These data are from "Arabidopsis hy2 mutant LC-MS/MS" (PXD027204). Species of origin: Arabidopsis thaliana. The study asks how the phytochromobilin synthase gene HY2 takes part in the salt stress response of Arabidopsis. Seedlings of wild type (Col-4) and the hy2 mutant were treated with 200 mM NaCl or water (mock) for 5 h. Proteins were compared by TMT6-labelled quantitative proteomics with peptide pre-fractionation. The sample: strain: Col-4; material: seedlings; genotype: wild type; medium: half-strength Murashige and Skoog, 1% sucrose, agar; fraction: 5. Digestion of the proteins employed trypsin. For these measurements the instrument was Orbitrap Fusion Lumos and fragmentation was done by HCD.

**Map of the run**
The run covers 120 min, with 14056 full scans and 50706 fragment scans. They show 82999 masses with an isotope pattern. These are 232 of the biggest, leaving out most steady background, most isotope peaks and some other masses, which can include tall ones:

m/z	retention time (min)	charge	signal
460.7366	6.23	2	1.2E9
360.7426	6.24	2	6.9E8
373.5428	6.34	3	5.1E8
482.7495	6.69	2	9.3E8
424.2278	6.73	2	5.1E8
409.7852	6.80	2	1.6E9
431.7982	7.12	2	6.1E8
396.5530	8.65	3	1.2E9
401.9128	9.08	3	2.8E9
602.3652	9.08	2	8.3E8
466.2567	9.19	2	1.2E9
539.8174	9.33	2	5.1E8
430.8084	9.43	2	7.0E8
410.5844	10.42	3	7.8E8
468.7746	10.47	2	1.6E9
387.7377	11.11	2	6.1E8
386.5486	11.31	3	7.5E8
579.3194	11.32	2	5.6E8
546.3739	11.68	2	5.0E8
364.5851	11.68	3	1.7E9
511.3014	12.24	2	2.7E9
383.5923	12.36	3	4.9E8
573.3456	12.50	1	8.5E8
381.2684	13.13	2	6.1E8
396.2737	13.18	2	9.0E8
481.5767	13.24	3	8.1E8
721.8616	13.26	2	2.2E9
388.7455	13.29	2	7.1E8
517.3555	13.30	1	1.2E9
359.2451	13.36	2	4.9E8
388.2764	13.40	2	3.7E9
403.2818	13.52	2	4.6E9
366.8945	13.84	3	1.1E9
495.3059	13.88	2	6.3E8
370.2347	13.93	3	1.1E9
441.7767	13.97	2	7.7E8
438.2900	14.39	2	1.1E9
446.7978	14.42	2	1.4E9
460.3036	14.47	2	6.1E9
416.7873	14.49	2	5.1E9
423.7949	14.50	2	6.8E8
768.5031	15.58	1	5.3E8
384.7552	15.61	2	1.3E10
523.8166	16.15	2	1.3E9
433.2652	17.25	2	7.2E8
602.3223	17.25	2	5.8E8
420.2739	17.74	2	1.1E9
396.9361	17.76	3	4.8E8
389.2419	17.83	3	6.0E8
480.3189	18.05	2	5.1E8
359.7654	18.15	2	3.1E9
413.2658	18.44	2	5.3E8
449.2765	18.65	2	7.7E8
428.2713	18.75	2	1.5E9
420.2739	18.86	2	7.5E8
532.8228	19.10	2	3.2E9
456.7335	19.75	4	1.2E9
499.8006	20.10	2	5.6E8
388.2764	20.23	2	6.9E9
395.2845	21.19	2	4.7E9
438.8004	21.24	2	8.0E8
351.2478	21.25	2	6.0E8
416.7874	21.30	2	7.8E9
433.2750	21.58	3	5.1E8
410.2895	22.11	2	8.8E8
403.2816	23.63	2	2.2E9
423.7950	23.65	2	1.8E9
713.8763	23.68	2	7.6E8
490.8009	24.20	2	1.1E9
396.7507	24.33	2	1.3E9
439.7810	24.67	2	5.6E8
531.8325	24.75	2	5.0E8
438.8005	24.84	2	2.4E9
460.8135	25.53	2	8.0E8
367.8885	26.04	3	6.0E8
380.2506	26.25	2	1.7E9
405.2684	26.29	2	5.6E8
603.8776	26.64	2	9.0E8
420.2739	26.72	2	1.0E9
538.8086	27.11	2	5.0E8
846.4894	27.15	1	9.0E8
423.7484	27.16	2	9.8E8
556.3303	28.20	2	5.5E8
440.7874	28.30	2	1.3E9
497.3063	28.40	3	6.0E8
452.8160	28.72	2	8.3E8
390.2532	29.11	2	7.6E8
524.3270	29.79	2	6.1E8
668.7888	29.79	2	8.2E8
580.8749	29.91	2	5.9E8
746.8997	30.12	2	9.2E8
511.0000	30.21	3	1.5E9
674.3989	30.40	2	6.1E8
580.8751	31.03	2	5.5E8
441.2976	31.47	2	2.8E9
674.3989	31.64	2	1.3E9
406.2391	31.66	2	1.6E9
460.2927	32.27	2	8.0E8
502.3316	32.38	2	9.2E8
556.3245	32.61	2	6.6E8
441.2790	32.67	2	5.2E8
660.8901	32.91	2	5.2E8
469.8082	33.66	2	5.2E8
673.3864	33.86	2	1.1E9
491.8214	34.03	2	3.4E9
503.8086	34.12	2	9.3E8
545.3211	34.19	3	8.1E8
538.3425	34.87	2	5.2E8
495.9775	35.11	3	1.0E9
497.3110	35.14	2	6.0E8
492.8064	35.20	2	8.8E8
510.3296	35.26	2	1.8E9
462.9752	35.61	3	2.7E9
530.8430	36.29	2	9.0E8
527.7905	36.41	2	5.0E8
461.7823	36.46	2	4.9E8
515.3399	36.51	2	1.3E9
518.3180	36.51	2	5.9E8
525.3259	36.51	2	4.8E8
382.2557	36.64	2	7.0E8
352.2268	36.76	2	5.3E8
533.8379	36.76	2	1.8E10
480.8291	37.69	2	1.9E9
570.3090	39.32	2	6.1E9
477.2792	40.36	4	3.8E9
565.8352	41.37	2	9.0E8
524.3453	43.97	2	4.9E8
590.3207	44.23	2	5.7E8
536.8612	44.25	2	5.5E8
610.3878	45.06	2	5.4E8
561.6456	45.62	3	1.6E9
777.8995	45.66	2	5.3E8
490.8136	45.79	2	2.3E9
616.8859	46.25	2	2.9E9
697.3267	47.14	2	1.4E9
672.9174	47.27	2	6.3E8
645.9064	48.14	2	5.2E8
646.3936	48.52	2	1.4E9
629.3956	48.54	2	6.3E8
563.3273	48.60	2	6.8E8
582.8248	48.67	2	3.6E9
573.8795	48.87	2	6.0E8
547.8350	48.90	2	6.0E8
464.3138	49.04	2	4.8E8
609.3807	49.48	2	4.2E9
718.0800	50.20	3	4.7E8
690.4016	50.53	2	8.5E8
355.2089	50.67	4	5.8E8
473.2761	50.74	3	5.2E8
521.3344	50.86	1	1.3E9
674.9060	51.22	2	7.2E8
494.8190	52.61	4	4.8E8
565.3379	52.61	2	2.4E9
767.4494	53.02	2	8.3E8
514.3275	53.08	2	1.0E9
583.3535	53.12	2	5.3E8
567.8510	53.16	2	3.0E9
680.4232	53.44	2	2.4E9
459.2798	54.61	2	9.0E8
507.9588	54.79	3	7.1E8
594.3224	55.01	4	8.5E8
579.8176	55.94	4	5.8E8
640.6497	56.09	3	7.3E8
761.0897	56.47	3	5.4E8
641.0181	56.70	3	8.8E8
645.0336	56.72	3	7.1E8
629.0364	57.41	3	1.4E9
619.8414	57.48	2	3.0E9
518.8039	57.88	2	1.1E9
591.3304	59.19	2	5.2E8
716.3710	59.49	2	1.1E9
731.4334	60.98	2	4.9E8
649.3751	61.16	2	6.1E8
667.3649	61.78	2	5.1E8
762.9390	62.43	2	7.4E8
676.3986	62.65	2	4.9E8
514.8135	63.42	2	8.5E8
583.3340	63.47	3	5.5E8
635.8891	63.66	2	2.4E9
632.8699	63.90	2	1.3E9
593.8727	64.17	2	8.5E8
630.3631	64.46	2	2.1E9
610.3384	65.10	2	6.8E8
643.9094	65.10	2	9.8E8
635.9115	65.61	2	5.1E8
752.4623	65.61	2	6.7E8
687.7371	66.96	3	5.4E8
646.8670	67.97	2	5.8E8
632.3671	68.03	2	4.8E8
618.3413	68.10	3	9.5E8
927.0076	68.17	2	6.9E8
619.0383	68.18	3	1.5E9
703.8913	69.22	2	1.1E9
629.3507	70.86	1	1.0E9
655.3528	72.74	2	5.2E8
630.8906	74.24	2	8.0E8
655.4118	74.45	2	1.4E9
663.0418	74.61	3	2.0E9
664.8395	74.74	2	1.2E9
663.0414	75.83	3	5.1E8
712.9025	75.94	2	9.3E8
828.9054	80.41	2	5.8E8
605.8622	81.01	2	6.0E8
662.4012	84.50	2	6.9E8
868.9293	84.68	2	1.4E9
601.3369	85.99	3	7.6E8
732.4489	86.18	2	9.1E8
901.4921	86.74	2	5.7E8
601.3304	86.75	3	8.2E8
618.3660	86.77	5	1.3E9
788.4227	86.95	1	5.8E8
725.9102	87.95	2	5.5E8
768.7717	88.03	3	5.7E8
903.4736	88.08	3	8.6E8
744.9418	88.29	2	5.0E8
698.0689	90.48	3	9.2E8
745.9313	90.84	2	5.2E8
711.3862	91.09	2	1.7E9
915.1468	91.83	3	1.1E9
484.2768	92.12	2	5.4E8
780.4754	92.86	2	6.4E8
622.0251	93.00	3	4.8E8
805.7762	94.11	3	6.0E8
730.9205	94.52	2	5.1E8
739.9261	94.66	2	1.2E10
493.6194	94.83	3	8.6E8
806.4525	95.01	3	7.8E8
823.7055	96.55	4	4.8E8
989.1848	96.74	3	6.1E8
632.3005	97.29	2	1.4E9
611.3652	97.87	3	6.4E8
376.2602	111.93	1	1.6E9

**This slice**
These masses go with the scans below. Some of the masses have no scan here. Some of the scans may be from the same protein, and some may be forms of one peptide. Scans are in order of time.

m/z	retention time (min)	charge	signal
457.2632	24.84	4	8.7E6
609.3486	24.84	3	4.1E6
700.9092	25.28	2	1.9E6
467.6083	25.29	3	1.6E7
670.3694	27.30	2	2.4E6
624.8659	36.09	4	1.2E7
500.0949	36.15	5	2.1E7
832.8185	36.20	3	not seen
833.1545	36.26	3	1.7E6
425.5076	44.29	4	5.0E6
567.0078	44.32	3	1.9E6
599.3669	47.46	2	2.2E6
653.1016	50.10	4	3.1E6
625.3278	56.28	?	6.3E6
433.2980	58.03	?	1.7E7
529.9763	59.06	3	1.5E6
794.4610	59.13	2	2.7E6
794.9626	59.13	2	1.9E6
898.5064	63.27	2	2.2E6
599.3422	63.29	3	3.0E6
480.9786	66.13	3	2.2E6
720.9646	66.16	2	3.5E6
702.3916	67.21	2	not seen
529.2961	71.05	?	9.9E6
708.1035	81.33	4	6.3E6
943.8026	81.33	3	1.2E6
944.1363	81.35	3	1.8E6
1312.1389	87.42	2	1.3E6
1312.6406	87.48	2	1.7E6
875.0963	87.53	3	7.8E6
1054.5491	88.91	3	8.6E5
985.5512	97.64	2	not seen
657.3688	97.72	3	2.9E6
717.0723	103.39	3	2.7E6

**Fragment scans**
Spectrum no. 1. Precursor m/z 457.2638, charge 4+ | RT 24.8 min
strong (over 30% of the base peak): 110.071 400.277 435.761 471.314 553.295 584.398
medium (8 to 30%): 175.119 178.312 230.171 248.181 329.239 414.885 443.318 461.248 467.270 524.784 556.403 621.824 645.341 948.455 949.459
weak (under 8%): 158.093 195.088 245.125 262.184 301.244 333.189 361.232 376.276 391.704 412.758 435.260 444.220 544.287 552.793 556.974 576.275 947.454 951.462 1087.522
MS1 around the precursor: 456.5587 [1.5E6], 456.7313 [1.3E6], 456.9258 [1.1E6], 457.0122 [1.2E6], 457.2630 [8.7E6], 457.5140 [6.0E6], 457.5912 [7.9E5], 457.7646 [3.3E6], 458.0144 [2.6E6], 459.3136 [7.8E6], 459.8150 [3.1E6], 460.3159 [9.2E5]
Top candidate: [+229.1629]-VAALHGDK[+229.1629]DQASR
Reliability: almost certain, 99%
Identified fragments: immonium H at 110.071 | y1-NH3 at 158.093 | y1 at 175.119 | internal HG at 195.088 | tag ion at 230.171 | y2-NH3 at 245.125 | a1 at 301.244 | b1 at 329.239 | y3 at 333.189 | b5^2 at 361.232 | b2 at 400.277 | y9^3 at 414.885 | a3 at 443.318 | y4-NH3 at 444.220 | y4 at 461.248 | y6^2 at 467.270 | b3 at 471.314 | y7^2 at 524.784 | y8-H2O^2 at 544.287 | y8^2 at 553.295 | a4 at 556.403 | y5 at 576.275 | b4 at 584.398 | y9^2 at 621.824 | internal GDK[+229.1629]D at 645.341

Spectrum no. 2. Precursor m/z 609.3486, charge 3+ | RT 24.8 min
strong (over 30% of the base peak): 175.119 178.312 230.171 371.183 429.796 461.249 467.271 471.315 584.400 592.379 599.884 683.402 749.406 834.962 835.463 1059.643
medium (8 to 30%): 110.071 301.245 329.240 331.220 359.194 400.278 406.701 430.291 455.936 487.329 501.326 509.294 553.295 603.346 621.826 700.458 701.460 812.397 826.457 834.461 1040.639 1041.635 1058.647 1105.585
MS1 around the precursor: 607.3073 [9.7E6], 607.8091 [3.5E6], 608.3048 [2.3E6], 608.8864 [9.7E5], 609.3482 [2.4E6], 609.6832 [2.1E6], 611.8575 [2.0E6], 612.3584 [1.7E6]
The same neutral mass as scan 1, in a different charge state and at about the same time. Recurring here: scan 1's b2, b3, b4, y1, y4, y6^2, y8^2 and y9^2.
Top candidate: [+229.1629]-VAALHGDK[+229.1629]DQASR
Reliability: almost certain, 99%
Identified fragments: immonium H at 110.071 | y1 at 175.119 | tag ion at 230.171 | a1 at 301.245 | b1 at 329.240 | b2 at 400.278 | y4 at 461.249 | y6^2 at 467.271 | b3 at 471.315 | y8^2 at 553.295 | b4 at 584.400 | p-H2O^3 at 603.346 | y9^2 at 621.826 | b9^2 at 683.402 | y12^2 at 749.406 | y8 at 1105.585

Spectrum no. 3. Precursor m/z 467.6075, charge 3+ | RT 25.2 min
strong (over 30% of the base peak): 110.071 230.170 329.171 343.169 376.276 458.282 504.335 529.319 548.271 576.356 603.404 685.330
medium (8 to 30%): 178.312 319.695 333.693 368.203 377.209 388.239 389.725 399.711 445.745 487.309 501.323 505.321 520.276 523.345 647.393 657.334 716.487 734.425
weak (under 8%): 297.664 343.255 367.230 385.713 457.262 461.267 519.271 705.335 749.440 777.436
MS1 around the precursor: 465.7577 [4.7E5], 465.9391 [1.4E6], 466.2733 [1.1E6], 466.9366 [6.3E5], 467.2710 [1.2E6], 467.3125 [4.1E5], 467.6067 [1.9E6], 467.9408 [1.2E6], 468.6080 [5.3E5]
Top candidate: [+229.1629]-GTC[+57.0215]HLVQK[+229.1629]
Reliability: almost certain, 99%
Identified fragments: immonium H at 110.071 | tag ion at 230.170 | b4^2 at 343.169 | y1 at 376.276 | b2 at 388.239 | b5^2 at 399.711 | y2-NH3 at 487.309 | y2 at 504.335 | a3 at 520.276 | b3 at 548.271 | y3 at 603.404 | a4 at 657.334 | b4 at 685.330 | y4 at 716.487

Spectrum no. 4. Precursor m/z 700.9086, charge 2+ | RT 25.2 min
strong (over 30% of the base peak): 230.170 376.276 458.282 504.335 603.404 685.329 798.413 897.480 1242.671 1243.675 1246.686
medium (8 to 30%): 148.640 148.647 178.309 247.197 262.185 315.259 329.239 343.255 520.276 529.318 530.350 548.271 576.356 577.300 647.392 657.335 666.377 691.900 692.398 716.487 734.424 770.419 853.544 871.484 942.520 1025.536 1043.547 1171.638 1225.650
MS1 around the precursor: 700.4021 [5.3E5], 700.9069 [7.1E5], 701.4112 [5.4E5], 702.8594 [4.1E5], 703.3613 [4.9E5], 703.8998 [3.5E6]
Same neutral mass as scan 3, in a different charge state and at about the same time. Recurring here: that scan's b3, b4, y1, y2, y3 and y4.
Top candidate: [+229.1629]-GTC[+57.0215]HLVQK[+229.1629]
Reliability: almost certain, 99%
Identified fragments: tag ion at 230.170 | y1 at 376.276 | y2 at 504.335 | a3 at 520.276 | b3 at 548.271 | y3 at 603.404 | a4 at 657.335 | b4 at 685.329 | p-H2O^2 at 691.900 | p-NH3^2 at 692.398 | y4 at 716.487 | a5 at 770.419 | b5 at 798.413 | y5 at 853.544 | b6 at 897.480 | b7 at 1025.536

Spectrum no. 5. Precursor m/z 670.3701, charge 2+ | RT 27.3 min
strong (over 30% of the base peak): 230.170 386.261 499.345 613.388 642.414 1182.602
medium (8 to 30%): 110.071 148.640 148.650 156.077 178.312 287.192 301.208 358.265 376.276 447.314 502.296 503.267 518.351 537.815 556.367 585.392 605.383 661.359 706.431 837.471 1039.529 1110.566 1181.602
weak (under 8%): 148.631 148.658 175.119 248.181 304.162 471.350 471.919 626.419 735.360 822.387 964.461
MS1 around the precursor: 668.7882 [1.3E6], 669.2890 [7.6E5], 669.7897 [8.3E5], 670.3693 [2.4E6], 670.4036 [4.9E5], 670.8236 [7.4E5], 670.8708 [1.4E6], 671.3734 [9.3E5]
Top candidate: [+229.1629]-ASDMTSAAK[+229.1629]
Reliability: almost certain, 99%
Identified fragments: tag ion at 230.170 | b1 at 301.208 | y1-H2O at 358.265 | y1 at 376.276 | y2 at 447.314 | b3 at 503.267 | y3 at 518.351 | y4 at 605.383 | p-H2O^2 at 661.359 | y5 at 706.431 | b5 at 735.360 | b6 at 822.387 | y6 at 837.471 | b8 at 964.461 | y8 at 1039.529

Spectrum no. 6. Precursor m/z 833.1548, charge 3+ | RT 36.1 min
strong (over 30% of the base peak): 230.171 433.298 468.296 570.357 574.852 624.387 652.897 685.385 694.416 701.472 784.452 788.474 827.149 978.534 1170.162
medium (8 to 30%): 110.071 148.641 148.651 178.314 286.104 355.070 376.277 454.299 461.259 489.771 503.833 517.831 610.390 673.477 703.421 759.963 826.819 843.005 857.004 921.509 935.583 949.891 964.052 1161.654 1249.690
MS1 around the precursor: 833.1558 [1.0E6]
Top candidate: [+229.1629]-NK[+229.1629]PHVNVGTIGHVDHGK[+229.1629] as its M+1 isotope
Reliability: almost certain, 99%
Identified fragments: immonium H at 110.071 | tag ion at 230.171 | y1 at 376.277 | y2 at 433.298 | y6^2 at 461.259 | b4^2 at 468.296 | y7^2 at 489.771 | b5^2 at 517.831 | y3 at 570.357 | b6^2 at 574.852 | b7^2 at 624.387 | b8^2 at 652.897 | a2 at 673.477 | y4 at 685.385 | b9-H2O^2 at 694.416 | b2 at 701.472 | b9^2 at 703.421 | b10^2 at 759.963 | y5 at 784.452 | b11^2 at 788.474 | p-H2O^3 at 826.819 | p-NH3^3 at 827.149 | b12^2 at 857.004 | y6 at 921.509 | b4 at 935.583 | b14^2 at 964.052 | y7 at 978.534 | y10 at 1249.690

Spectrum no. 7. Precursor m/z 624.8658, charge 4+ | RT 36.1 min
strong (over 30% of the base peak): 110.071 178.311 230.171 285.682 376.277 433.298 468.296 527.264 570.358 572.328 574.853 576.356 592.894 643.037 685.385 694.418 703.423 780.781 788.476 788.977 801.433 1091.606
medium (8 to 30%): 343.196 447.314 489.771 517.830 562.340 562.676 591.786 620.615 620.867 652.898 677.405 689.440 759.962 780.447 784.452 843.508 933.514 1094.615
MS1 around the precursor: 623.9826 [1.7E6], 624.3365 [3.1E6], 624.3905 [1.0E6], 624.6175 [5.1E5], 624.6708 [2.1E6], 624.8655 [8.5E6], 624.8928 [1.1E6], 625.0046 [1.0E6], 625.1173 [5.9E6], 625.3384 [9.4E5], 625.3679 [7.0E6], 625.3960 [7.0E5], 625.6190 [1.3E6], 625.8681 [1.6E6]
Top candidate: [+229.1629]-NK[+229.1629]PHVNVGTIGHVDHGK[+229.1629]
Reliability: almost certain, 99%
Identified fragments: immonium H at 110.071 | tag ion at 230.171 | y3^2 at 285.682 | y4^2 at 343.196 | y1 at 376.277 | y2 at 433.298 | b4^2 at 468.296 | y7^2 at 489.771 | b5^2 at 517.830 | y3 at 570.358 | b6^2 at 574.853 | p-NH3^4 at 620.615 | p-NH3^4 M+1 at 620.867 | b14^3 at 643.037 | b8^2 at 652.898 | y4 at 685.385 | b9-H2O^2 at 694.418 | b9^2 at 703.423 | b10^2 at 759.962 | y5 at 784.452 | b11^2 at 788.476 | b11^2 M+1 at 788.977
Probably co-isolated: [+229.1629]-DIQSQHDELEAK[+229.1629], charge 3, m/z 624.34; its peaks: y2 at 447.314 | y3 at 576.356 | y4 at 689.440 | b5 at 801.433 | y6 at 933.514

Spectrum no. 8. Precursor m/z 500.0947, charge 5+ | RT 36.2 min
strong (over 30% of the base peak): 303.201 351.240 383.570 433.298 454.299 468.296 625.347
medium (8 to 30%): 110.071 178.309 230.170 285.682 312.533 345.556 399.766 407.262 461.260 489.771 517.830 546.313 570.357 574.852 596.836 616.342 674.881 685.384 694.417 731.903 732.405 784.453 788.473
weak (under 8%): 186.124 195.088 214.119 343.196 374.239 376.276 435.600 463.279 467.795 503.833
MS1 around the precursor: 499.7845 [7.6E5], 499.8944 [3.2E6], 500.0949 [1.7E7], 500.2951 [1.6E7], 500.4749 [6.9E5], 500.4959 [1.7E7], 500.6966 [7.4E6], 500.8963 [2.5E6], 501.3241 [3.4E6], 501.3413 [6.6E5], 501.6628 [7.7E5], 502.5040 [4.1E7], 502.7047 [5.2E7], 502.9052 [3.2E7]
Same neutral mass as scan 7, at another charge and at about the same time. The peaks in common include scan 7's y1, y2, y3, y3^2, y4, y4^2, y5 and y7^2.
Top candidate: [+229.1629]-NK[+229.1629]PHVNVGTIGHVDHGK[+229.1629]
Reliability: almost certain, 99%
Identified fragments: immonium H at 110.071 | internal VN-CO at 186.124 | internal GH at 195.088 | internal VN at 214.119 | tag ion at 230.170 | y3^2 at 285.682 | b4^3 at 312.533 | y4^2 at 343.196 | b5^3 at 345.556 | b2^2 at 351.240 | y1 at 376.276 | b6^3 at 383.570 | b3^2 at 399.766 | y2 at 433.298 | b8^3 at 435.600 | y6^2 at 461.260 | b4^2 at 468.296 | y7^2 at 489.771 | b5^2 at 517.830 | y8^2 at 546.313 | y3 at 570.357 | b6^2 at 574.852 | y9^2 at 596.836 | y10-H2O^2 at 616.342 | y10^2 at 625.347 | y11^2 at 674.881 | y4 at 685.384 | b9-H2O^2 at 694.417 | y12^2 at 731.903 | y12^2 M+1 at 732.405 | y5 at 784.453 | b11^2 at 788.473

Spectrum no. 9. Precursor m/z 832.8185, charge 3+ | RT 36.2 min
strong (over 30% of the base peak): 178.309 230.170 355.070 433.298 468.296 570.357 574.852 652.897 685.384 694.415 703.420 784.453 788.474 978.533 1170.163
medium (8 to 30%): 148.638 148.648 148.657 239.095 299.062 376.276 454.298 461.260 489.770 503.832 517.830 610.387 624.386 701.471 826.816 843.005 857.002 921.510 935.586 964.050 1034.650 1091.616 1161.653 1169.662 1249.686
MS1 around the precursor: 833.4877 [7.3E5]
The same neutral mass as scan 7, at another charge and at about the same time. Recurring here: that scan's b9^2, b11^2, y1, y2, y3, y4, y5 and y7^2.
Top candidate: [+229.1629]-NK[+229.1629]PHVNVGTIGHVDHGK[+229.1629]
Reliability: almost certain, 99%
Identified fragments: tag ion at 230.170 | y1 at 376.276 | y2 at 433.298 | y6^2 at 461.260 | b4^2 at 468.296 | y7^2 at 489.770 | b5^2 at 517.830 | y3 at 570.357 | b6^2 at 574.852 | b7^2 at 624.386 | b8^2 at 652.897 | y4 at 685.384 | b9-H2O^2 at 694.415 | b2 at 701.471 | b9^2 at 703.420 | y5 at 784.453 | b11^2 at 788.474 | p-H2O^3 at 826.816 | b12^2 at 857.002 | y6 at 921.510 | b4 at 935.586 | b14^2 at 964.050 | y7 at 978.533 | b5 at 1034.650 | y8 at 1091.616 | y10 at 1249.686

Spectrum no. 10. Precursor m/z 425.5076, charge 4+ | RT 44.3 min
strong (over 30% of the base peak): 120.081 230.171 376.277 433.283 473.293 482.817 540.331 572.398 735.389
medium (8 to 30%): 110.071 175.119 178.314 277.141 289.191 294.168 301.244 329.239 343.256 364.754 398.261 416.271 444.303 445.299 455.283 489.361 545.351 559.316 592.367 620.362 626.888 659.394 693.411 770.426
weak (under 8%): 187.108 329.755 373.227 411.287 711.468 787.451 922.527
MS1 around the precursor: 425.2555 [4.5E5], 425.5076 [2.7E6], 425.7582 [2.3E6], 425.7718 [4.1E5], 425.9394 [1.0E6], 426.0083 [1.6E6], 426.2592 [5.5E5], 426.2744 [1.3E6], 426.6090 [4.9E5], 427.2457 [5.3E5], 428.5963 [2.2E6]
Top candidate: [+229.1629]-VSGFDVHRPVK[+229.1629]
Reliability: almost certain, 99%
Identified fragments: immonium H at 110.071 | immonium F at 120.081 | tag ion at 230.171 | y5^3 at 289.191 | internal HR at 294.168 | a1 at 301.244 | b1 at 329.239 | y4^2 at 364.754 | y1 at 376.277 | b2-H2O at 398.261 | b2 at 416.271 | y5^2 at 433.283 | a3 at 445.299 | b3-H2O at 455.283 | b3 at 473.293 | y6^2 at 482.817 | y7^2 at 540.331 | y3 at 572.398 | a4 at 592.367 | b4 at 620.362 | y4-NH3 at 711.468 | b5 at 735.389

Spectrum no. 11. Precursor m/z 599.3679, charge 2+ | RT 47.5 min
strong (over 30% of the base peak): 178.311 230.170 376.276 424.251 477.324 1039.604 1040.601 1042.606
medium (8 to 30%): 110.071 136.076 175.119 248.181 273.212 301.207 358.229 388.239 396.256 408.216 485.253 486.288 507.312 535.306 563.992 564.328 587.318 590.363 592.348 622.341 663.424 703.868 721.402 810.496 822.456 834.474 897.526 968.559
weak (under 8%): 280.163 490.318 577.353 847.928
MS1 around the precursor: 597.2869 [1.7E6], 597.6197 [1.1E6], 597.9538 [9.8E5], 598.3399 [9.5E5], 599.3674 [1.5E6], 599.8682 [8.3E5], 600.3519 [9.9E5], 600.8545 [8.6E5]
Top candidate: [+229.1629]-ASFSVTK[+229.1629]
Reliability: almost certain, 99%
Identified fragments: tag ion at 230.170 | a1 at 273.212 | b1 at 301.207 | y1 at 376.276 | b2 at 388.239 | y2 at 477.324 | a3 at 507.312 | b3 at 535.306 | p-H2O^2 at 590.363 | b4 at 622.341 | y4 at 663.424 | b5 at 721.402 | y5 at 810.496 | b6 at 822.456 | y6 at 897.526

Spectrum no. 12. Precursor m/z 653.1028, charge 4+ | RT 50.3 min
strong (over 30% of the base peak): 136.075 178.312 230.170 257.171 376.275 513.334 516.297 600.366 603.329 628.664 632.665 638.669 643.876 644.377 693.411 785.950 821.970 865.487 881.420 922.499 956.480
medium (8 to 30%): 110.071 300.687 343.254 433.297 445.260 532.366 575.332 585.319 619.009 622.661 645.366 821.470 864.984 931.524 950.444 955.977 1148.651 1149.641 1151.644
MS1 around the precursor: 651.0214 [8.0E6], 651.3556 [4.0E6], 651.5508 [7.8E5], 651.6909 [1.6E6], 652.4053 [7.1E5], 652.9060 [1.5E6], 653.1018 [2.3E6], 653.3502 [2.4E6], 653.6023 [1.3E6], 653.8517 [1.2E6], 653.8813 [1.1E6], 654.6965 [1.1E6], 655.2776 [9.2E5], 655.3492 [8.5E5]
Top candidate: [+229.1629]-ASQSYDSAGQVK[+229.1629]DDVSHK[+229.1629]
Reliability: almost certain, 99%
Identified fragments: immonium H at 110.071 | immonium Y at 136.075 | tag ion at 230.170 | y2^2 at 257.171 | y3^2 at 300.687 | y1 at 376.275 | y2 at 513.334 | b3 at 516.297 | a4 at 575.332 | b4-H2O at 585.319 | y3 at 600.366 | b4 at 603.329 | y7^2 at 643.876 | y7^2 M+1 at 644.377 | y8^2 at 693.411 | y10^2 at 785.950 | y11^2 at 821.470 | y11^2 M+1 at 821.970 | y12^2 at 864.984 | y12^2 M+1 at 865.487 | b6 at 881.420 | y13^2 at 922.499 | b7-H2O at 950.444 | b14^2 at 955.977 | b14^2 M+1 at 956.480

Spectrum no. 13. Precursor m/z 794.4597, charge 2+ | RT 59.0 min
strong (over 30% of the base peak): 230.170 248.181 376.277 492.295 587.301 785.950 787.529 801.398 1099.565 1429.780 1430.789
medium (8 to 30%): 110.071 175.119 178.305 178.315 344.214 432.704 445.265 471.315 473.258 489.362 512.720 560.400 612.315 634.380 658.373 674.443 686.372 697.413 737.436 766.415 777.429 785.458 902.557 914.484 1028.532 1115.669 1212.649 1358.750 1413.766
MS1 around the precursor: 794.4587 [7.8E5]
Top candidate: [+229.1629]-NENVDLNAIK[+229.1629]
Reliability: almost certain, 99%
Identified fragments: tag ion at 230.170 | b1 at 344.214 | y1 at 376.277 | a2 at 445.265 | b2 at 473.258 | y2 at 489.362 | y3 at 560.400 | b3 at 587.301 | a4 at 658.373 | y4 at 674.443 | b4 at 686.372 | p-H2O^2 at 785.458 | p-NH3^2 at 785.950 | y5 at 787.529 | b5 at 801.398 | y6 at 902.557 | b6 at 914.484 | b7 at 1028.532 | b8 at 1099.565 | y8 at 1115.669 | b9 at 1212.649

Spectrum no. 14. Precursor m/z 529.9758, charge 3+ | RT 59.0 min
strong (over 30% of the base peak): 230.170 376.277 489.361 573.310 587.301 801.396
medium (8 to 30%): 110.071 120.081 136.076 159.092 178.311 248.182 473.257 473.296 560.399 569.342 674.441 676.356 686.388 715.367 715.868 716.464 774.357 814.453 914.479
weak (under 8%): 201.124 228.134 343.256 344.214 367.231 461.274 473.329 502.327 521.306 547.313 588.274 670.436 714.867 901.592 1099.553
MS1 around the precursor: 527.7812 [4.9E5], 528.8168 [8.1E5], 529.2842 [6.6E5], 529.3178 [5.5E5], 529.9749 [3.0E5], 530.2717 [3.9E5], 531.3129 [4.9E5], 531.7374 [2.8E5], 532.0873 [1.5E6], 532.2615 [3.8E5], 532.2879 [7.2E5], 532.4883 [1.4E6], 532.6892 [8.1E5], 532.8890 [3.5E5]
Same neutral mass as scan 13, in a different charge state and at about the same time. Shared peaks include scan 13's b3, b5, b6, b8, y1, y2, y3 and y4.
Top candidate: [+229.1629]-NENVDLNAIK[+229.1629]
Reliability: almost certain, 99%
Identified fragments: internal LN at 228.134 | tag ion at 230.170 | b1 at 344.214 | y1 at 376.277 | b2 at 473.257 | y2 at 489.361 | y3 at 560.399 | b3 at 587.301 | y4 at 674.441 | b5 at 801.396 | b6 at 914.479 | b8 at 1099.553

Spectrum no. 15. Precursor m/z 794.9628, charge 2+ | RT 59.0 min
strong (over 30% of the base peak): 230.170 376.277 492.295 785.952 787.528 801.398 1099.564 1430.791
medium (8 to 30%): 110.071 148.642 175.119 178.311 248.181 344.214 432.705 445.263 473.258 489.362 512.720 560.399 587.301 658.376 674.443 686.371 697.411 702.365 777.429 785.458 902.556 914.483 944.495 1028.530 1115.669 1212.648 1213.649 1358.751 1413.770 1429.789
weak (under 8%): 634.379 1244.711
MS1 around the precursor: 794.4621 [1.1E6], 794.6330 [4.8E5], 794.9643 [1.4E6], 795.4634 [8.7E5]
Top candidate: [+229.1629]-NENVDLNAIK[+229.1629] as its M+1 isotope
Reliability: almost certain, 99%
Identified fragments: tag ion at 230.170 | b1 at 344.214 | y1 at 376.277 | a2 at 445.263 | b2 at 473.258 | y2 at 489.362 | y3 at 560.399 | b3 at 587.301 | a4 at 658.376 | y4 at 674.443 | b4 at 686.371 | p-H2O^2 at 785.458 | p-NH3^2 at 785.952 | y5 at 787.528 | b5 at 801.398 | y6 at 902.556 | b6 at 914.483 | b7 at 1028.530 | b8 at 1099.564 | y8 at 1115.669 | b9 at 1212.648 | b9 M+1 at 1213.649 | y9 at 1244.711

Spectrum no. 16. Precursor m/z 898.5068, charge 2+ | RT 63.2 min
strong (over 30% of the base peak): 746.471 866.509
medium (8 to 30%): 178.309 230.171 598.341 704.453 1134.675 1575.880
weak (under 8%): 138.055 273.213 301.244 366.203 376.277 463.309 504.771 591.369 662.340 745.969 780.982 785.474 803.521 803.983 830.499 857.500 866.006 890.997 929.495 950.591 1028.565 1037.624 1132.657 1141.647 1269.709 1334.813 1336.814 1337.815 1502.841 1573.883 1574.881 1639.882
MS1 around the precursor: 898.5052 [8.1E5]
Top candidate: [+42.0106]-M[+15.9949]DK[+229.1629]PSFVIQSK[+229.1629]
Reliability: almost certain, 99%
Identified fragments: tag ion at 230.171 | y1 at 376.277 | y2 at 463.309 | y3 at 591.369 | b3-CH4SO at 598.341 | b3 at 662.340 | y4 at 704.453 | y9^2 at 746.471 | y5 at 803.521 | y10^2 at 803.983 | p-CH4SO^2 at 866.509 | b6-CH4SO at 929.495 | y6 at 950.591 | b7-CH4SO at 1028.565 | y7 at 1037.624 | y8 at 1134.675 | b8-CH4SO at 1141.647 | b9-CH4SO at 1269.709

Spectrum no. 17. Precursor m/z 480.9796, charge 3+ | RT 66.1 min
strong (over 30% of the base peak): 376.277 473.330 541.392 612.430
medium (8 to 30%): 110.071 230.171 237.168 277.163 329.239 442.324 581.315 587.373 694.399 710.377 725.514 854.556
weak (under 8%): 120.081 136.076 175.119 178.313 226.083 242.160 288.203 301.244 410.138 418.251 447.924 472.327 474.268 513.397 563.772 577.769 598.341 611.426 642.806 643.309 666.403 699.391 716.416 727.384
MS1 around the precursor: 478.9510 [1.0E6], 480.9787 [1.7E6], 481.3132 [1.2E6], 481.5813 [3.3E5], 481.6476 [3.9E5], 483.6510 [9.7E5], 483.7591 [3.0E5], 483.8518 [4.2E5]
Top candidate: [+229.1629]-VIVAIENPK[+229.1629]
Reliability: almost certain, 99%
Identified fragments: tag ion at 230.171 | y2^2 at 237.168 | a1 at 301.244 | b1 at 329.239 | y1 at 376.277 | b2 at 442.324 | y2 at 473.330 | a3 at 513.397 | b3 at 541.392 | y3 at 587.373 | b4 at 612.430 | y4-NH3 at 699.391 | y4 at 716.416 | b5 at 725.514 | b6 at 854.556

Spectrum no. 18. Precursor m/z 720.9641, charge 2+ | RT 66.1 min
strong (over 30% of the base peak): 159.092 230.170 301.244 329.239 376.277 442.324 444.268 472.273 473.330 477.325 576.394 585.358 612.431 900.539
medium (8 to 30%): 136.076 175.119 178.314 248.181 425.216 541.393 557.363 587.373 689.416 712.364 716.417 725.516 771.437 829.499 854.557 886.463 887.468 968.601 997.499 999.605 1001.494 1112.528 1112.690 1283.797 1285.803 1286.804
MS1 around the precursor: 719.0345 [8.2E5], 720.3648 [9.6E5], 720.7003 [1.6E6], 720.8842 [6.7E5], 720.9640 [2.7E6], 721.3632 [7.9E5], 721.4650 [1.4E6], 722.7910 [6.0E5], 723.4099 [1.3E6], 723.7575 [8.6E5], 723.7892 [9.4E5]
Same neutral mass as scan 17, in a different charge state and at about the same time. Shared peaks include that scan's b3, b4, b5, b6, y1, y2, y3 and y4.
Top candidate: [+229.1629]-VIVAIENPK[+229.1629]
Reliability: almost certain, 99%
Identified fragments: tag ion at 230.170 | a1 at 301.244 | b1 at 329.239 | y1 at 376.277 | b2 at 442.324 | y2 at 473.330 | b3 at 541.393 | y3 at 587.373 | b4 at 612.431 | y4 at 716.417 | b5 at 725.516 | y5 at 829.499 | b6 at 854.557 | y6 at 900.539 | b7 at 968.601 | y7 at 999.605 | y8 at 1112.690

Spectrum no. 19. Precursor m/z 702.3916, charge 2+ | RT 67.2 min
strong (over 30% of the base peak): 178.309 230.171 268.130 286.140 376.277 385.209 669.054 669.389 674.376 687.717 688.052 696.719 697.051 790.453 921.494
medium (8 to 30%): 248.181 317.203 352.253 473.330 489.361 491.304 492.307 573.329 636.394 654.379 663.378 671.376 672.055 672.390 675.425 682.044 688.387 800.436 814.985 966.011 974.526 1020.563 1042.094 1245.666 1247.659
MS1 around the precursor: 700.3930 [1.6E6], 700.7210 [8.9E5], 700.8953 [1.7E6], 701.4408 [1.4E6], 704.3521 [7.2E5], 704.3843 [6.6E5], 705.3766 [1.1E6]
Top candidate: [+42.0106]-ATAVVMNGELK[+229.1629]
Reliability: more likely than not, 65%
Other candidates: anything else [less likely, 35%]
Identified fragments: tag ion at 230.171 | b3-H2O at 268.130 | b3 at 286.140 | y1 at 376.277 | b4 at 385.209 | y2 at 489.361 | y4 at 675.425

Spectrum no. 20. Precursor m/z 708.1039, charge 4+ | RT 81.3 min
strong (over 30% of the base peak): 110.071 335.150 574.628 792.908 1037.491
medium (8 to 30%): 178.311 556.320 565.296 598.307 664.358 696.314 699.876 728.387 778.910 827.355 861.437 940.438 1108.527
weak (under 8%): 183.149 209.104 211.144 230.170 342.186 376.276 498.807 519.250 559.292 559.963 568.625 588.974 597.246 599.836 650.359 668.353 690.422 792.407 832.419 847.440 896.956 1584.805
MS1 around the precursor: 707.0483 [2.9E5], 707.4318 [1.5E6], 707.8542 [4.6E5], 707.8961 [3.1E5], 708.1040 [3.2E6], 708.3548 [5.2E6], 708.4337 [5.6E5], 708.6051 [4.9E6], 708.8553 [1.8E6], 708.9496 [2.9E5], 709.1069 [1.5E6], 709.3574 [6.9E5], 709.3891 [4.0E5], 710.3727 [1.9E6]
Top candidate: [+229.1629]-GRPLTLEDSEAGEHAPLMVFDC[+57.0215]R
Reliability: almost certain, 99%
Identified fragments: immonium H at 110.071 | internal PL-CO at 183.149 | internal HA at 209.104 | internal PL at 211.144 | tag ion at 230.170 | y2 at 335.150 | internal PLM at 342.186 | b7^2 at 498.807 | y8^2 at 519.250 | b8^2 at 556.320 | b14^3 at 574.628 | y4 at 597.246 | b15^3 at 598.307 | b9^2 at 599.836 | b10^2 at 664.358 | b17^3 at 668.353 | y5 at 696.314 | b11^2 at 699.876 | b12^2 at 728.387 | b13^2 at 792.908 | y6 at 827.355 | b21^3 at 832.419 | b14^2 at 861.437 | b15^2 at 896.956 | y7 at 940.438 | y8 at 1037.491 | y9 at 1108.527 | b13 at 1584.805

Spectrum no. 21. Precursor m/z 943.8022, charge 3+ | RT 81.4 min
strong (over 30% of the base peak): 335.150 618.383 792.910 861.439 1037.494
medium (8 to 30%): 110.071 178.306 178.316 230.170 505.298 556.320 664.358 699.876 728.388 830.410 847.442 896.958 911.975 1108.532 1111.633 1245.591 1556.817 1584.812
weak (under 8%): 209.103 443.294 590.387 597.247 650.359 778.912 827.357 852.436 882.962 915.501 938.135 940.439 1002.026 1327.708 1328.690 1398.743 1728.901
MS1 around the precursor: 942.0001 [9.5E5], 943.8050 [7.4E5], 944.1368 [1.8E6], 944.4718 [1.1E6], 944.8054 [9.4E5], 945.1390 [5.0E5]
Same neutral mass as scan 20, at another charge and at about the same time. Recurring here: that scan's b14^2, b15^2, y2, y4, y6, y7, y8 and y9.
Top candidate: [+229.1629]-GRPLTLEDSEAGEHAPLMVFDC[+57.0215]R
Reliability: almost certain, 99%
Identified fragments: immonium H at 110.071 | internal HA at 209.103 | tag ion at 230.170 | y2 at 335.150 | b2 at 443.294 | b8^2 at 556.320 | y4 at 597.247 | b10^2 at 664.358 | b11^2 at 699.876 | b12^2 at 728.388 | b13^2 at 792.910 | y6 at 827.357 | b14-H2O^2 at 852.436 | b14^2 at 861.439 | b15^2 at 896.958 | p-NH3^3 at 938.135 | y7 at 940.439 | b17^2 at 1002.026 | y8 at 1037.494 | y9 at 1108.532 | b8 at 1111.633 | y10 at 1245.591 | b10 at 1327.708 | b11 at 1398.743 | a13 at 1556.817 | b13 at 1584.812

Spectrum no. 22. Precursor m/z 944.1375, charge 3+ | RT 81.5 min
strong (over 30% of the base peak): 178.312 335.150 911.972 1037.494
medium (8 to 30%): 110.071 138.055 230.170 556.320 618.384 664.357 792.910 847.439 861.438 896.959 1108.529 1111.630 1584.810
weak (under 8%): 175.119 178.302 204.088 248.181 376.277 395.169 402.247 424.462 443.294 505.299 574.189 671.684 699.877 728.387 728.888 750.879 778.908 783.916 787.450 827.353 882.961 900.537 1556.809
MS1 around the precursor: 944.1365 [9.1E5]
Top candidate: [+229.1629]-GRPLTLEDSEAGEHAPLMVFDC[+57.0215]R as its M+1 isotope
Reliability: almost certain, 99%
Identified fragments: immonium H at 110.071 | y1 at 175.119 | tag ion at 230.170 | y2 at 335.150 | internal AGEH at 395.169 | b2 at 443.294 | b8^2 at 556.320 | b10^2 at 664.357 | b11^2 at 699.877 | b12^2 at 728.387 | b12^2 M+1 at 728.888 | b13^2 at 792.910 | y6 at 827.353 | b14^2 at 861.438 | b15^2 at 896.959 | y8 at 1037.494 | y9 at 1108.529 | b8 at 1111.630 | a13 at 1556.809 | b13 at 1584.810

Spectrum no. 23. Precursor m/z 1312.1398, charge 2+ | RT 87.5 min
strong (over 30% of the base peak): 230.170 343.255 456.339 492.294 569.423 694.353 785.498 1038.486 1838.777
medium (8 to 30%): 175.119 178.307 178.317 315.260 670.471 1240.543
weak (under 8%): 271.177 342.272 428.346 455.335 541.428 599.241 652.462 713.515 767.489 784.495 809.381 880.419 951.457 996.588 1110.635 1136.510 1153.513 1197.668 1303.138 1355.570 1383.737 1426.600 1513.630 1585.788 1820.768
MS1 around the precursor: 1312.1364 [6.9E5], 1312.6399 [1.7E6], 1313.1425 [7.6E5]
Top candidate: [+229.1629]-ILITDPNNSADSDSAADSDGFLR
Reliability: almost certain, 99%
Identified fragments: y1 at 175.119 | tag ion at 230.170 | y2-NH3 at 271.177 | a1 at 315.260 | b1 at 343.255 | a2 at 428.346 | b2 at 456.339 | y4 at 492.294 | a3 at 541.428 | b3 at 569.423 | internal PNNSAD at 599.241 | b4-H2O at 652.462 | b4 at 670.471 | y6 at 694.353 | b5-H2O at 767.489 | b5 at 785.498 | y7 at 809.381 | y8 at 880.419 | y9 at 951.457 | b7 at 996.588 | y10 at 1038.486 | b8 at 1110.635 | y11 at 1153.513 | b9 at 1197.668 | y12 at 1240.543 | p-H2O^2 at 1303.138 | y13 at 1355.570 | b11 at 1383.737 | y14 at 1426.600 | y15 at 1513.630 | b13 at 1585.788 | y18-H2O at 1820.768 | y18 at 1838.777

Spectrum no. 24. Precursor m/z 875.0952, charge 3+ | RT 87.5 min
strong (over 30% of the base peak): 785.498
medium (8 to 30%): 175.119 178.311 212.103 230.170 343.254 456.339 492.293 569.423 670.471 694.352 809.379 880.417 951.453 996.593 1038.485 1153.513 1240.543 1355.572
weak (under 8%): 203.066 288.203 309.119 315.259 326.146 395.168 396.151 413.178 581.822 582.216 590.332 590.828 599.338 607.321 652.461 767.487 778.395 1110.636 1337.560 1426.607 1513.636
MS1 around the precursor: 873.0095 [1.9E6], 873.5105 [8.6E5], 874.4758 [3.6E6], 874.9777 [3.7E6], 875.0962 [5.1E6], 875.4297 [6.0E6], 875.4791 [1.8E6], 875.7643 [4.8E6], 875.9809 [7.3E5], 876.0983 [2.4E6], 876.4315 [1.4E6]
Same neutral mass as scan 23, in a different charge state and at about the same time. The peaks in common include scan 23's y8, y9, y10, y11, y12, y13, y14 and y15.
Top candidate: [+229.1629]-ILITDPNNSADSDSAADSDGFLR
Reliability: almost certain, 99%
Identified fragments: y1 at 175.119 | internal DS at 203.066 | internal PN at 212.103 | tag ion at 230.170 | y2 at 288.203 | a1 at 315.259 | internal PNN at 326.146 | b1 at 343.254 | internal PNNS at 413.178 | b2 at 456.339 | y4 at 492.293 | b3 at 569.423 | y5 at 607.321 | b4-H2O at 652.461 | b4 at 670.471 | y6 at 694.352 | b5-H2O at 767.487 | b5 at 785.498 | y7 at 809.379 | y8 at 880.417 | y9 at 951.453 | b7 at 996.593 | y10 at 1038.485 | b8 at 1110.636 | y11 at 1153.513 | y12 at 1240.543 | y13-H2O at 1337.560 | y13 at 1355.572 | y14 at 1426.607 | y15 at 1513.636

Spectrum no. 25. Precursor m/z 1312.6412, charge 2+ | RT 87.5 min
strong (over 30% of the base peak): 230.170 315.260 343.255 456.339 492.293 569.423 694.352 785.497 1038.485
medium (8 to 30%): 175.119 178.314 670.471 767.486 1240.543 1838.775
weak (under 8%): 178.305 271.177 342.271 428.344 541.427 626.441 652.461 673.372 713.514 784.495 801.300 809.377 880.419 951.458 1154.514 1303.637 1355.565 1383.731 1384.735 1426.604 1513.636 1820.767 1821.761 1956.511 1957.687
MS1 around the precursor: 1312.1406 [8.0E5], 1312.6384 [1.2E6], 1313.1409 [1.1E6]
Top candidate: [+229.1629]-ILITDPNNSADSDSAADSDGFLR as its M+1 isotope
Reliability: almost certain, 99%
Identified fragments: y1 at 175.119 | tag ion at 230.170 | y2-NH3 at 271.177 | a1 at 315.260 | b1 at 343.255 | a2 at 428.344 | b2 at 456.339 | y4 at 492.293 | a3 at 541.427 | b3 at 569.423 | b4-H2O at 652.461 | b4 at 670.471 | y6 at 694.352 | b5-H2O at 767.486 | b5 at 785.497 | y7 at 809.377 | y8 at 880.419 | y9 at 951.458 | y10 at 1038.485 | y12 at 1240.543 | y13 at 1355.565 | b11 at 1383.731 | b11 M+1 at 1384.735 | y14 at 1426.604 | y15 at 1513.636 | y18-H2O at 1820.767 | y18-NH3 at 1821.761 | y18 at 1838.775

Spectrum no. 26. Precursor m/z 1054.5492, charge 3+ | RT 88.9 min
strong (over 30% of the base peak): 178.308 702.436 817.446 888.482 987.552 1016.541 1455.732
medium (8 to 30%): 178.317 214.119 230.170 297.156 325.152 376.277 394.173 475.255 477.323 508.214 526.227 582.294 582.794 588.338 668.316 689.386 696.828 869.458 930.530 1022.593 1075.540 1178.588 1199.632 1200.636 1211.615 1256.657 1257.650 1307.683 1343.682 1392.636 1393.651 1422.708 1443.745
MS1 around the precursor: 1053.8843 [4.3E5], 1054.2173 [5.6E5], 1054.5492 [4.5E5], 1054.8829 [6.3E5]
Top candidate: [+229.1629]-NMITGAAQM[+15.9949]DGGILVVSGPDGPMPQTK[+229.1629] as its M+2 isotope
Reliability: almost certain, 99%
Identified fragments: tag ion at 230.170 | y1 at 376.277 | b2 at 475.255 | y2 at 477.323 | b3 at 588.338 | b4 at 689.386 | y4 at 702.436 | b6 at 817.446 | b7 at 888.482 | y6 at 930.530 | y7 at 987.552 | b8 at 1016.541 | y9 at 1199.632 | y9 M+1 at 1200.636 | y10 at 1256.657 | y10 M+1 at 1257.650 | y11 at 1343.682 | b12 at 1392.636 | b12 M+1 at 1393.651

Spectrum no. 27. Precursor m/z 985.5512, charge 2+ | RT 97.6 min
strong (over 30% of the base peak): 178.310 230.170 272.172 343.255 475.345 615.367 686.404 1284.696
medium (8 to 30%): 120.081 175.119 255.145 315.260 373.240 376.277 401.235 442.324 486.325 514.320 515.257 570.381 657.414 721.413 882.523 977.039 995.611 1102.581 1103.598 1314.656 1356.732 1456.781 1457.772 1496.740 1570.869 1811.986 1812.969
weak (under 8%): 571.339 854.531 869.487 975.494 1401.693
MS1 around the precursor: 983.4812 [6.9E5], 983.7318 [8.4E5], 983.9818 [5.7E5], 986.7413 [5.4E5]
Top candidate: [+229.1629]-GNITAPVIFALENEPR
Reliability: almost certain, 99%
Identified fragments: immonium F at 120.081 | y1 at 175.119 | tag ion at 230.170 | y2-NH3 at 255.145 | y2 at 272.172 | a2 at 373.240 | b2 at 401.235 | a3 at 486.325 | b3 at 514.320 | y4 at 515.257 | b4 at 615.367 | b5 at 686.404 | a7 at 854.531 | b7 at 882.523 | y8 at 975.494 | p-NH3^2 at 977.039 | b8 at 995.611 | y11 at 1284.696 | y13 at 1456.781 | y13 M+1 at 1457.772

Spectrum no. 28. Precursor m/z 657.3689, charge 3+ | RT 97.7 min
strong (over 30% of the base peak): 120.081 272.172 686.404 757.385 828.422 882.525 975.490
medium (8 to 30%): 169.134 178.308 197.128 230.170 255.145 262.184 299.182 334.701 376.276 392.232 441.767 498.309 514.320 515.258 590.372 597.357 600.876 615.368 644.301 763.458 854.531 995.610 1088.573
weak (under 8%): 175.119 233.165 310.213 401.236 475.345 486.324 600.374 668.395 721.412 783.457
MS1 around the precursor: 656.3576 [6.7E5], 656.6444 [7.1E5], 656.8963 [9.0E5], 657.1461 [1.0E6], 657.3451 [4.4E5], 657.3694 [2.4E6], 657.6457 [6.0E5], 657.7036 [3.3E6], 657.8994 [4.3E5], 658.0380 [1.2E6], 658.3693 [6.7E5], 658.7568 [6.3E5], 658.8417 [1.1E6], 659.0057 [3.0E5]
The same neutral mass as scan 27, in a different charge state and at about the same time. Shared peaks include that scan's b4, b5, b7, b8, y1, y2, y4 and y8.
Top candidate: [+229.1629]-GNITAPVIFALENEPR
Reliability: almost certain, 99%
Identified fragments: immonium F at 120.081 | internal PV-CO at 169.134 | y1 at 175.119 | internal PV at 197.128 | tag ion at 230.170 | y2-NH3 at 255.145 | y2 at 272.172 | internal PVI at 310.213 | b2 at 401.236 | a3 at 486.324 | b3 at 514.320 | y4 at 515.258 | b4-H2O at 597.357 | b4 at 615.368 | y5 at 644.301 | b5-H2O at 668.395 | b5 at 686.404 | y6 at 757.385 | b6 at 783.457 | y7 at 828.422 | a7 at 854.531 | b7 at 882.525 | y8 at 975.490 | b8 at 995.610 | y9 at 1088.573

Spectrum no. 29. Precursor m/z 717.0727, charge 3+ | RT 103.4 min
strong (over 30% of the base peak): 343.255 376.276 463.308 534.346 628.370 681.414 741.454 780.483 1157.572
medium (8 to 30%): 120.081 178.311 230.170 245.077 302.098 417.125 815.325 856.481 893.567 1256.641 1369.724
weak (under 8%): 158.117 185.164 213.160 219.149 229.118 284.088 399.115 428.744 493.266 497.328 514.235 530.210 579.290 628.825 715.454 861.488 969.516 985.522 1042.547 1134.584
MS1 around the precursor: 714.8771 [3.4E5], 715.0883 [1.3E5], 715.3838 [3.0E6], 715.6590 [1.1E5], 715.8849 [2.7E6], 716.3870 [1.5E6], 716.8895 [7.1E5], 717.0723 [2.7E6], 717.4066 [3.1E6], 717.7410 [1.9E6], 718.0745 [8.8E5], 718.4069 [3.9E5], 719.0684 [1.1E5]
Top candidate: [+229.1629]-LPGMIDEGDVLVFASK[+229.1629]
Reliability: almost certain, 99%
Identified fragments: immonium F at 120.081 | internal VL-CO at 185.164 | internal VL at 213.160 | internal ID at 229.118 | tag ion at 230.170 | internal DE at 245.077 | internal DEG-H2O at 284.088 | internal DEG at 302.098 | b1 at 343.255 | y1 at 376.276 | internal DEGD at 417.125 | y2 at 463.308 | b3 at 497.328 | internal PGMID at 514.235 | y3 at 534.346 | b4 at 628.370 | y4 at 681.414 | b5 at 741.454 | y5 at 780.483 | b6 at 856.481 | y6 at 893.567 | b7 at 985.522 | b8 at 1042.547 | b9 at 1157.572 | b10 at 1256.641 | b11 at 1369.724

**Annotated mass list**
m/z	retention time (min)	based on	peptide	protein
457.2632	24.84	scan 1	[+229.1629]-VAALHGDK[+229.1629]DQASR	RH24
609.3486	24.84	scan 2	[+229.1629]-VAALHGDK[+229.1629]DQASR	RH24
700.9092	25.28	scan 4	[+229.1629]-GTC[+57.0215]HLVQK[+229.1629]	Uncharacterized protein AT4g32930 (O82636)
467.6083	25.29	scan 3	[+229.1629]-GTC[+57.0215]HLVQK[+229.1629]	Uncharacterized protein AT4g32930 (O82636)
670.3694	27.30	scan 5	[+229.1629]-ASDMTSAAK[+229.1629]	Late embryogenesis abundant protein (LEA) family protein (F4J573)
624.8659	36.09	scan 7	[+229.1629]-NK[+229.1629]PHVNVGTIGHVDHGK[+229.1629]	TUFA
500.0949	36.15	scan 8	[+229.1629]-NK[+229.1629]PHVNVGTIGHVDHGK[+229.1629]	TUFA
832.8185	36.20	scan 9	[+229.1629]-NK[+229.1629]PHVNVGTIGHVDHGK[+229.1629]	TUFA
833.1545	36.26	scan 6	[+229.1629]-NK[+229.1629]PHVNVGTIGHVDHGK[+229.1629] as its M+1 isotope	TUFA
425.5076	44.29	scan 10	[+229.1629]-VSGFDVHRPVK[+229.1629]	RH24
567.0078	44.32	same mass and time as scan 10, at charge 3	[+229.1629]-VSGFDVHRPVK[+229.1629]	RH24
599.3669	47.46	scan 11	[+229.1629]-ASFSVTK[+229.1629]	Uncharacterized protein AT4g32930 (O82636)
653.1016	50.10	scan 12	[+229.1629]-ASQSYDSAGQVK[+229.1629]DDVSHK[+229.1629]	Late embryogenesis abundant protein (LEA) family protein (F4J573)
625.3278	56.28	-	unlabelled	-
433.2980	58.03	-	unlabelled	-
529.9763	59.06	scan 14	[+229.1629]-NENVDLNAIK[+229.1629]	HAG3
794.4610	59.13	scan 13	[+229.1629]-NENVDLNAIK[+229.1629]	HAG3
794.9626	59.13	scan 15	[+229.1629]-NENVDLNAIK[+229.1629] as its M+1 isotope	HAG3
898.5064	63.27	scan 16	[+42.0106]-M[+15.9949]DK[+229.1629]PSFVIQSK[+229.1629]	CDA1
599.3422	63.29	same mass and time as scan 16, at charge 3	[+42.0106]-M[+15.9949]DK[+229.1629]PSFVIQSK[+229.1629]	CDA1
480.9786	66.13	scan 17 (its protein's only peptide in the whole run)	[+229.1629]-VIVAIENPK[+229.1629]	RPSaB (rests on one peptide)
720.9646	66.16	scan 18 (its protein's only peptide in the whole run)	[+229.1629]-VIVAIENPK[+229.1629]	RPSaB (rests on one peptide)
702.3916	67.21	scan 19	[+42.0106]-ATAVVMNGELK[+229.1629] (uncertain)	HAG3, if the peptide is right
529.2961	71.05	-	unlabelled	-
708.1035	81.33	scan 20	[+229.1629]-GRPLTLEDSEAGEHAPLMVFDC[+57.0215]R	Uncharacterized protein AT4g32930 (O82636)
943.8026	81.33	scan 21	[+229.1629]-GRPLTLEDSEAGEHAPLMVFDC[+57.0215]R	Uncharacterized protein AT4g32930 (O82636)
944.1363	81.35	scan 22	[+229.1629]-GRPLTLEDSEAGEHAPLMVFDC[+57.0215]R as its M+1 isotope	Uncharacterized protein AT4g32930 (O82636)
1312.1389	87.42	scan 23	[+229.1629]-ILITDPNNSADSDSAADSDGFLR	CDA1
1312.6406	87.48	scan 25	[+229.1629]-ILITDPNNSADSDSAADSDGFLR as its M+1 isotope	CDA1
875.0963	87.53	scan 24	[+229.1629]-ILITDPNNSADSDSAADSDGFLR	CDA1
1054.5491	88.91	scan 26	[+229.1629]-NMITGAAQM[+15.9949]DGGILVVSGPDGPMPQTK[+229.1629] as its M+2 isotope	TUFA
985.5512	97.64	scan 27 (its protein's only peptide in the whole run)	[+229.1629]-GNITAPVIFALENEPR	SPS2 (rests on one peptide)
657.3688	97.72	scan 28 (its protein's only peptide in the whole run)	[+229.1629]-GNITAPVIFALENEPR	SPS2 (rests on one peptide)
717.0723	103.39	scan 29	[+229.1629]-LPGMIDEGDVLVFASK[+229.1629]	RH24

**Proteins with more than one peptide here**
- Scans 1, 2, 10 and 29: 3 peptides of DEAD-box ATP-dependent RNA helicase 24 (RH24, O22907). These scans cover residues 218-228, 467-482 and 500-512 of its 760 residues.
- Scans 3, 4, 11, 20, 21 and 22: 3 peptides of Uncharacterized protein AT4g32930 (At4g32930, O82636). These scans cover residues 77-84, 101-123 and 175-181 of its 181 residues.
- Scans 5 and 12: 2 peptides of Late embryogenesis abundant protein (LEA) family protein (At3g17520, F4J573). These scans cover residues 120-137 and 211-219 of its 298 residues.
- Scans 6, 7, 8, 9 and 26: 2 peptides of Elongation factor Tu, mitochondrial (TUFA, Q9ZT91). These scans cover residues 64-80 and 146-172 of its 454 residues.
- Scans 16, 23, 24 and 25: 2 peptides of Cytidine deaminase 1 (CDA1, O65896). These scans cover residues 1-11 and 122-144 of its 301 residues.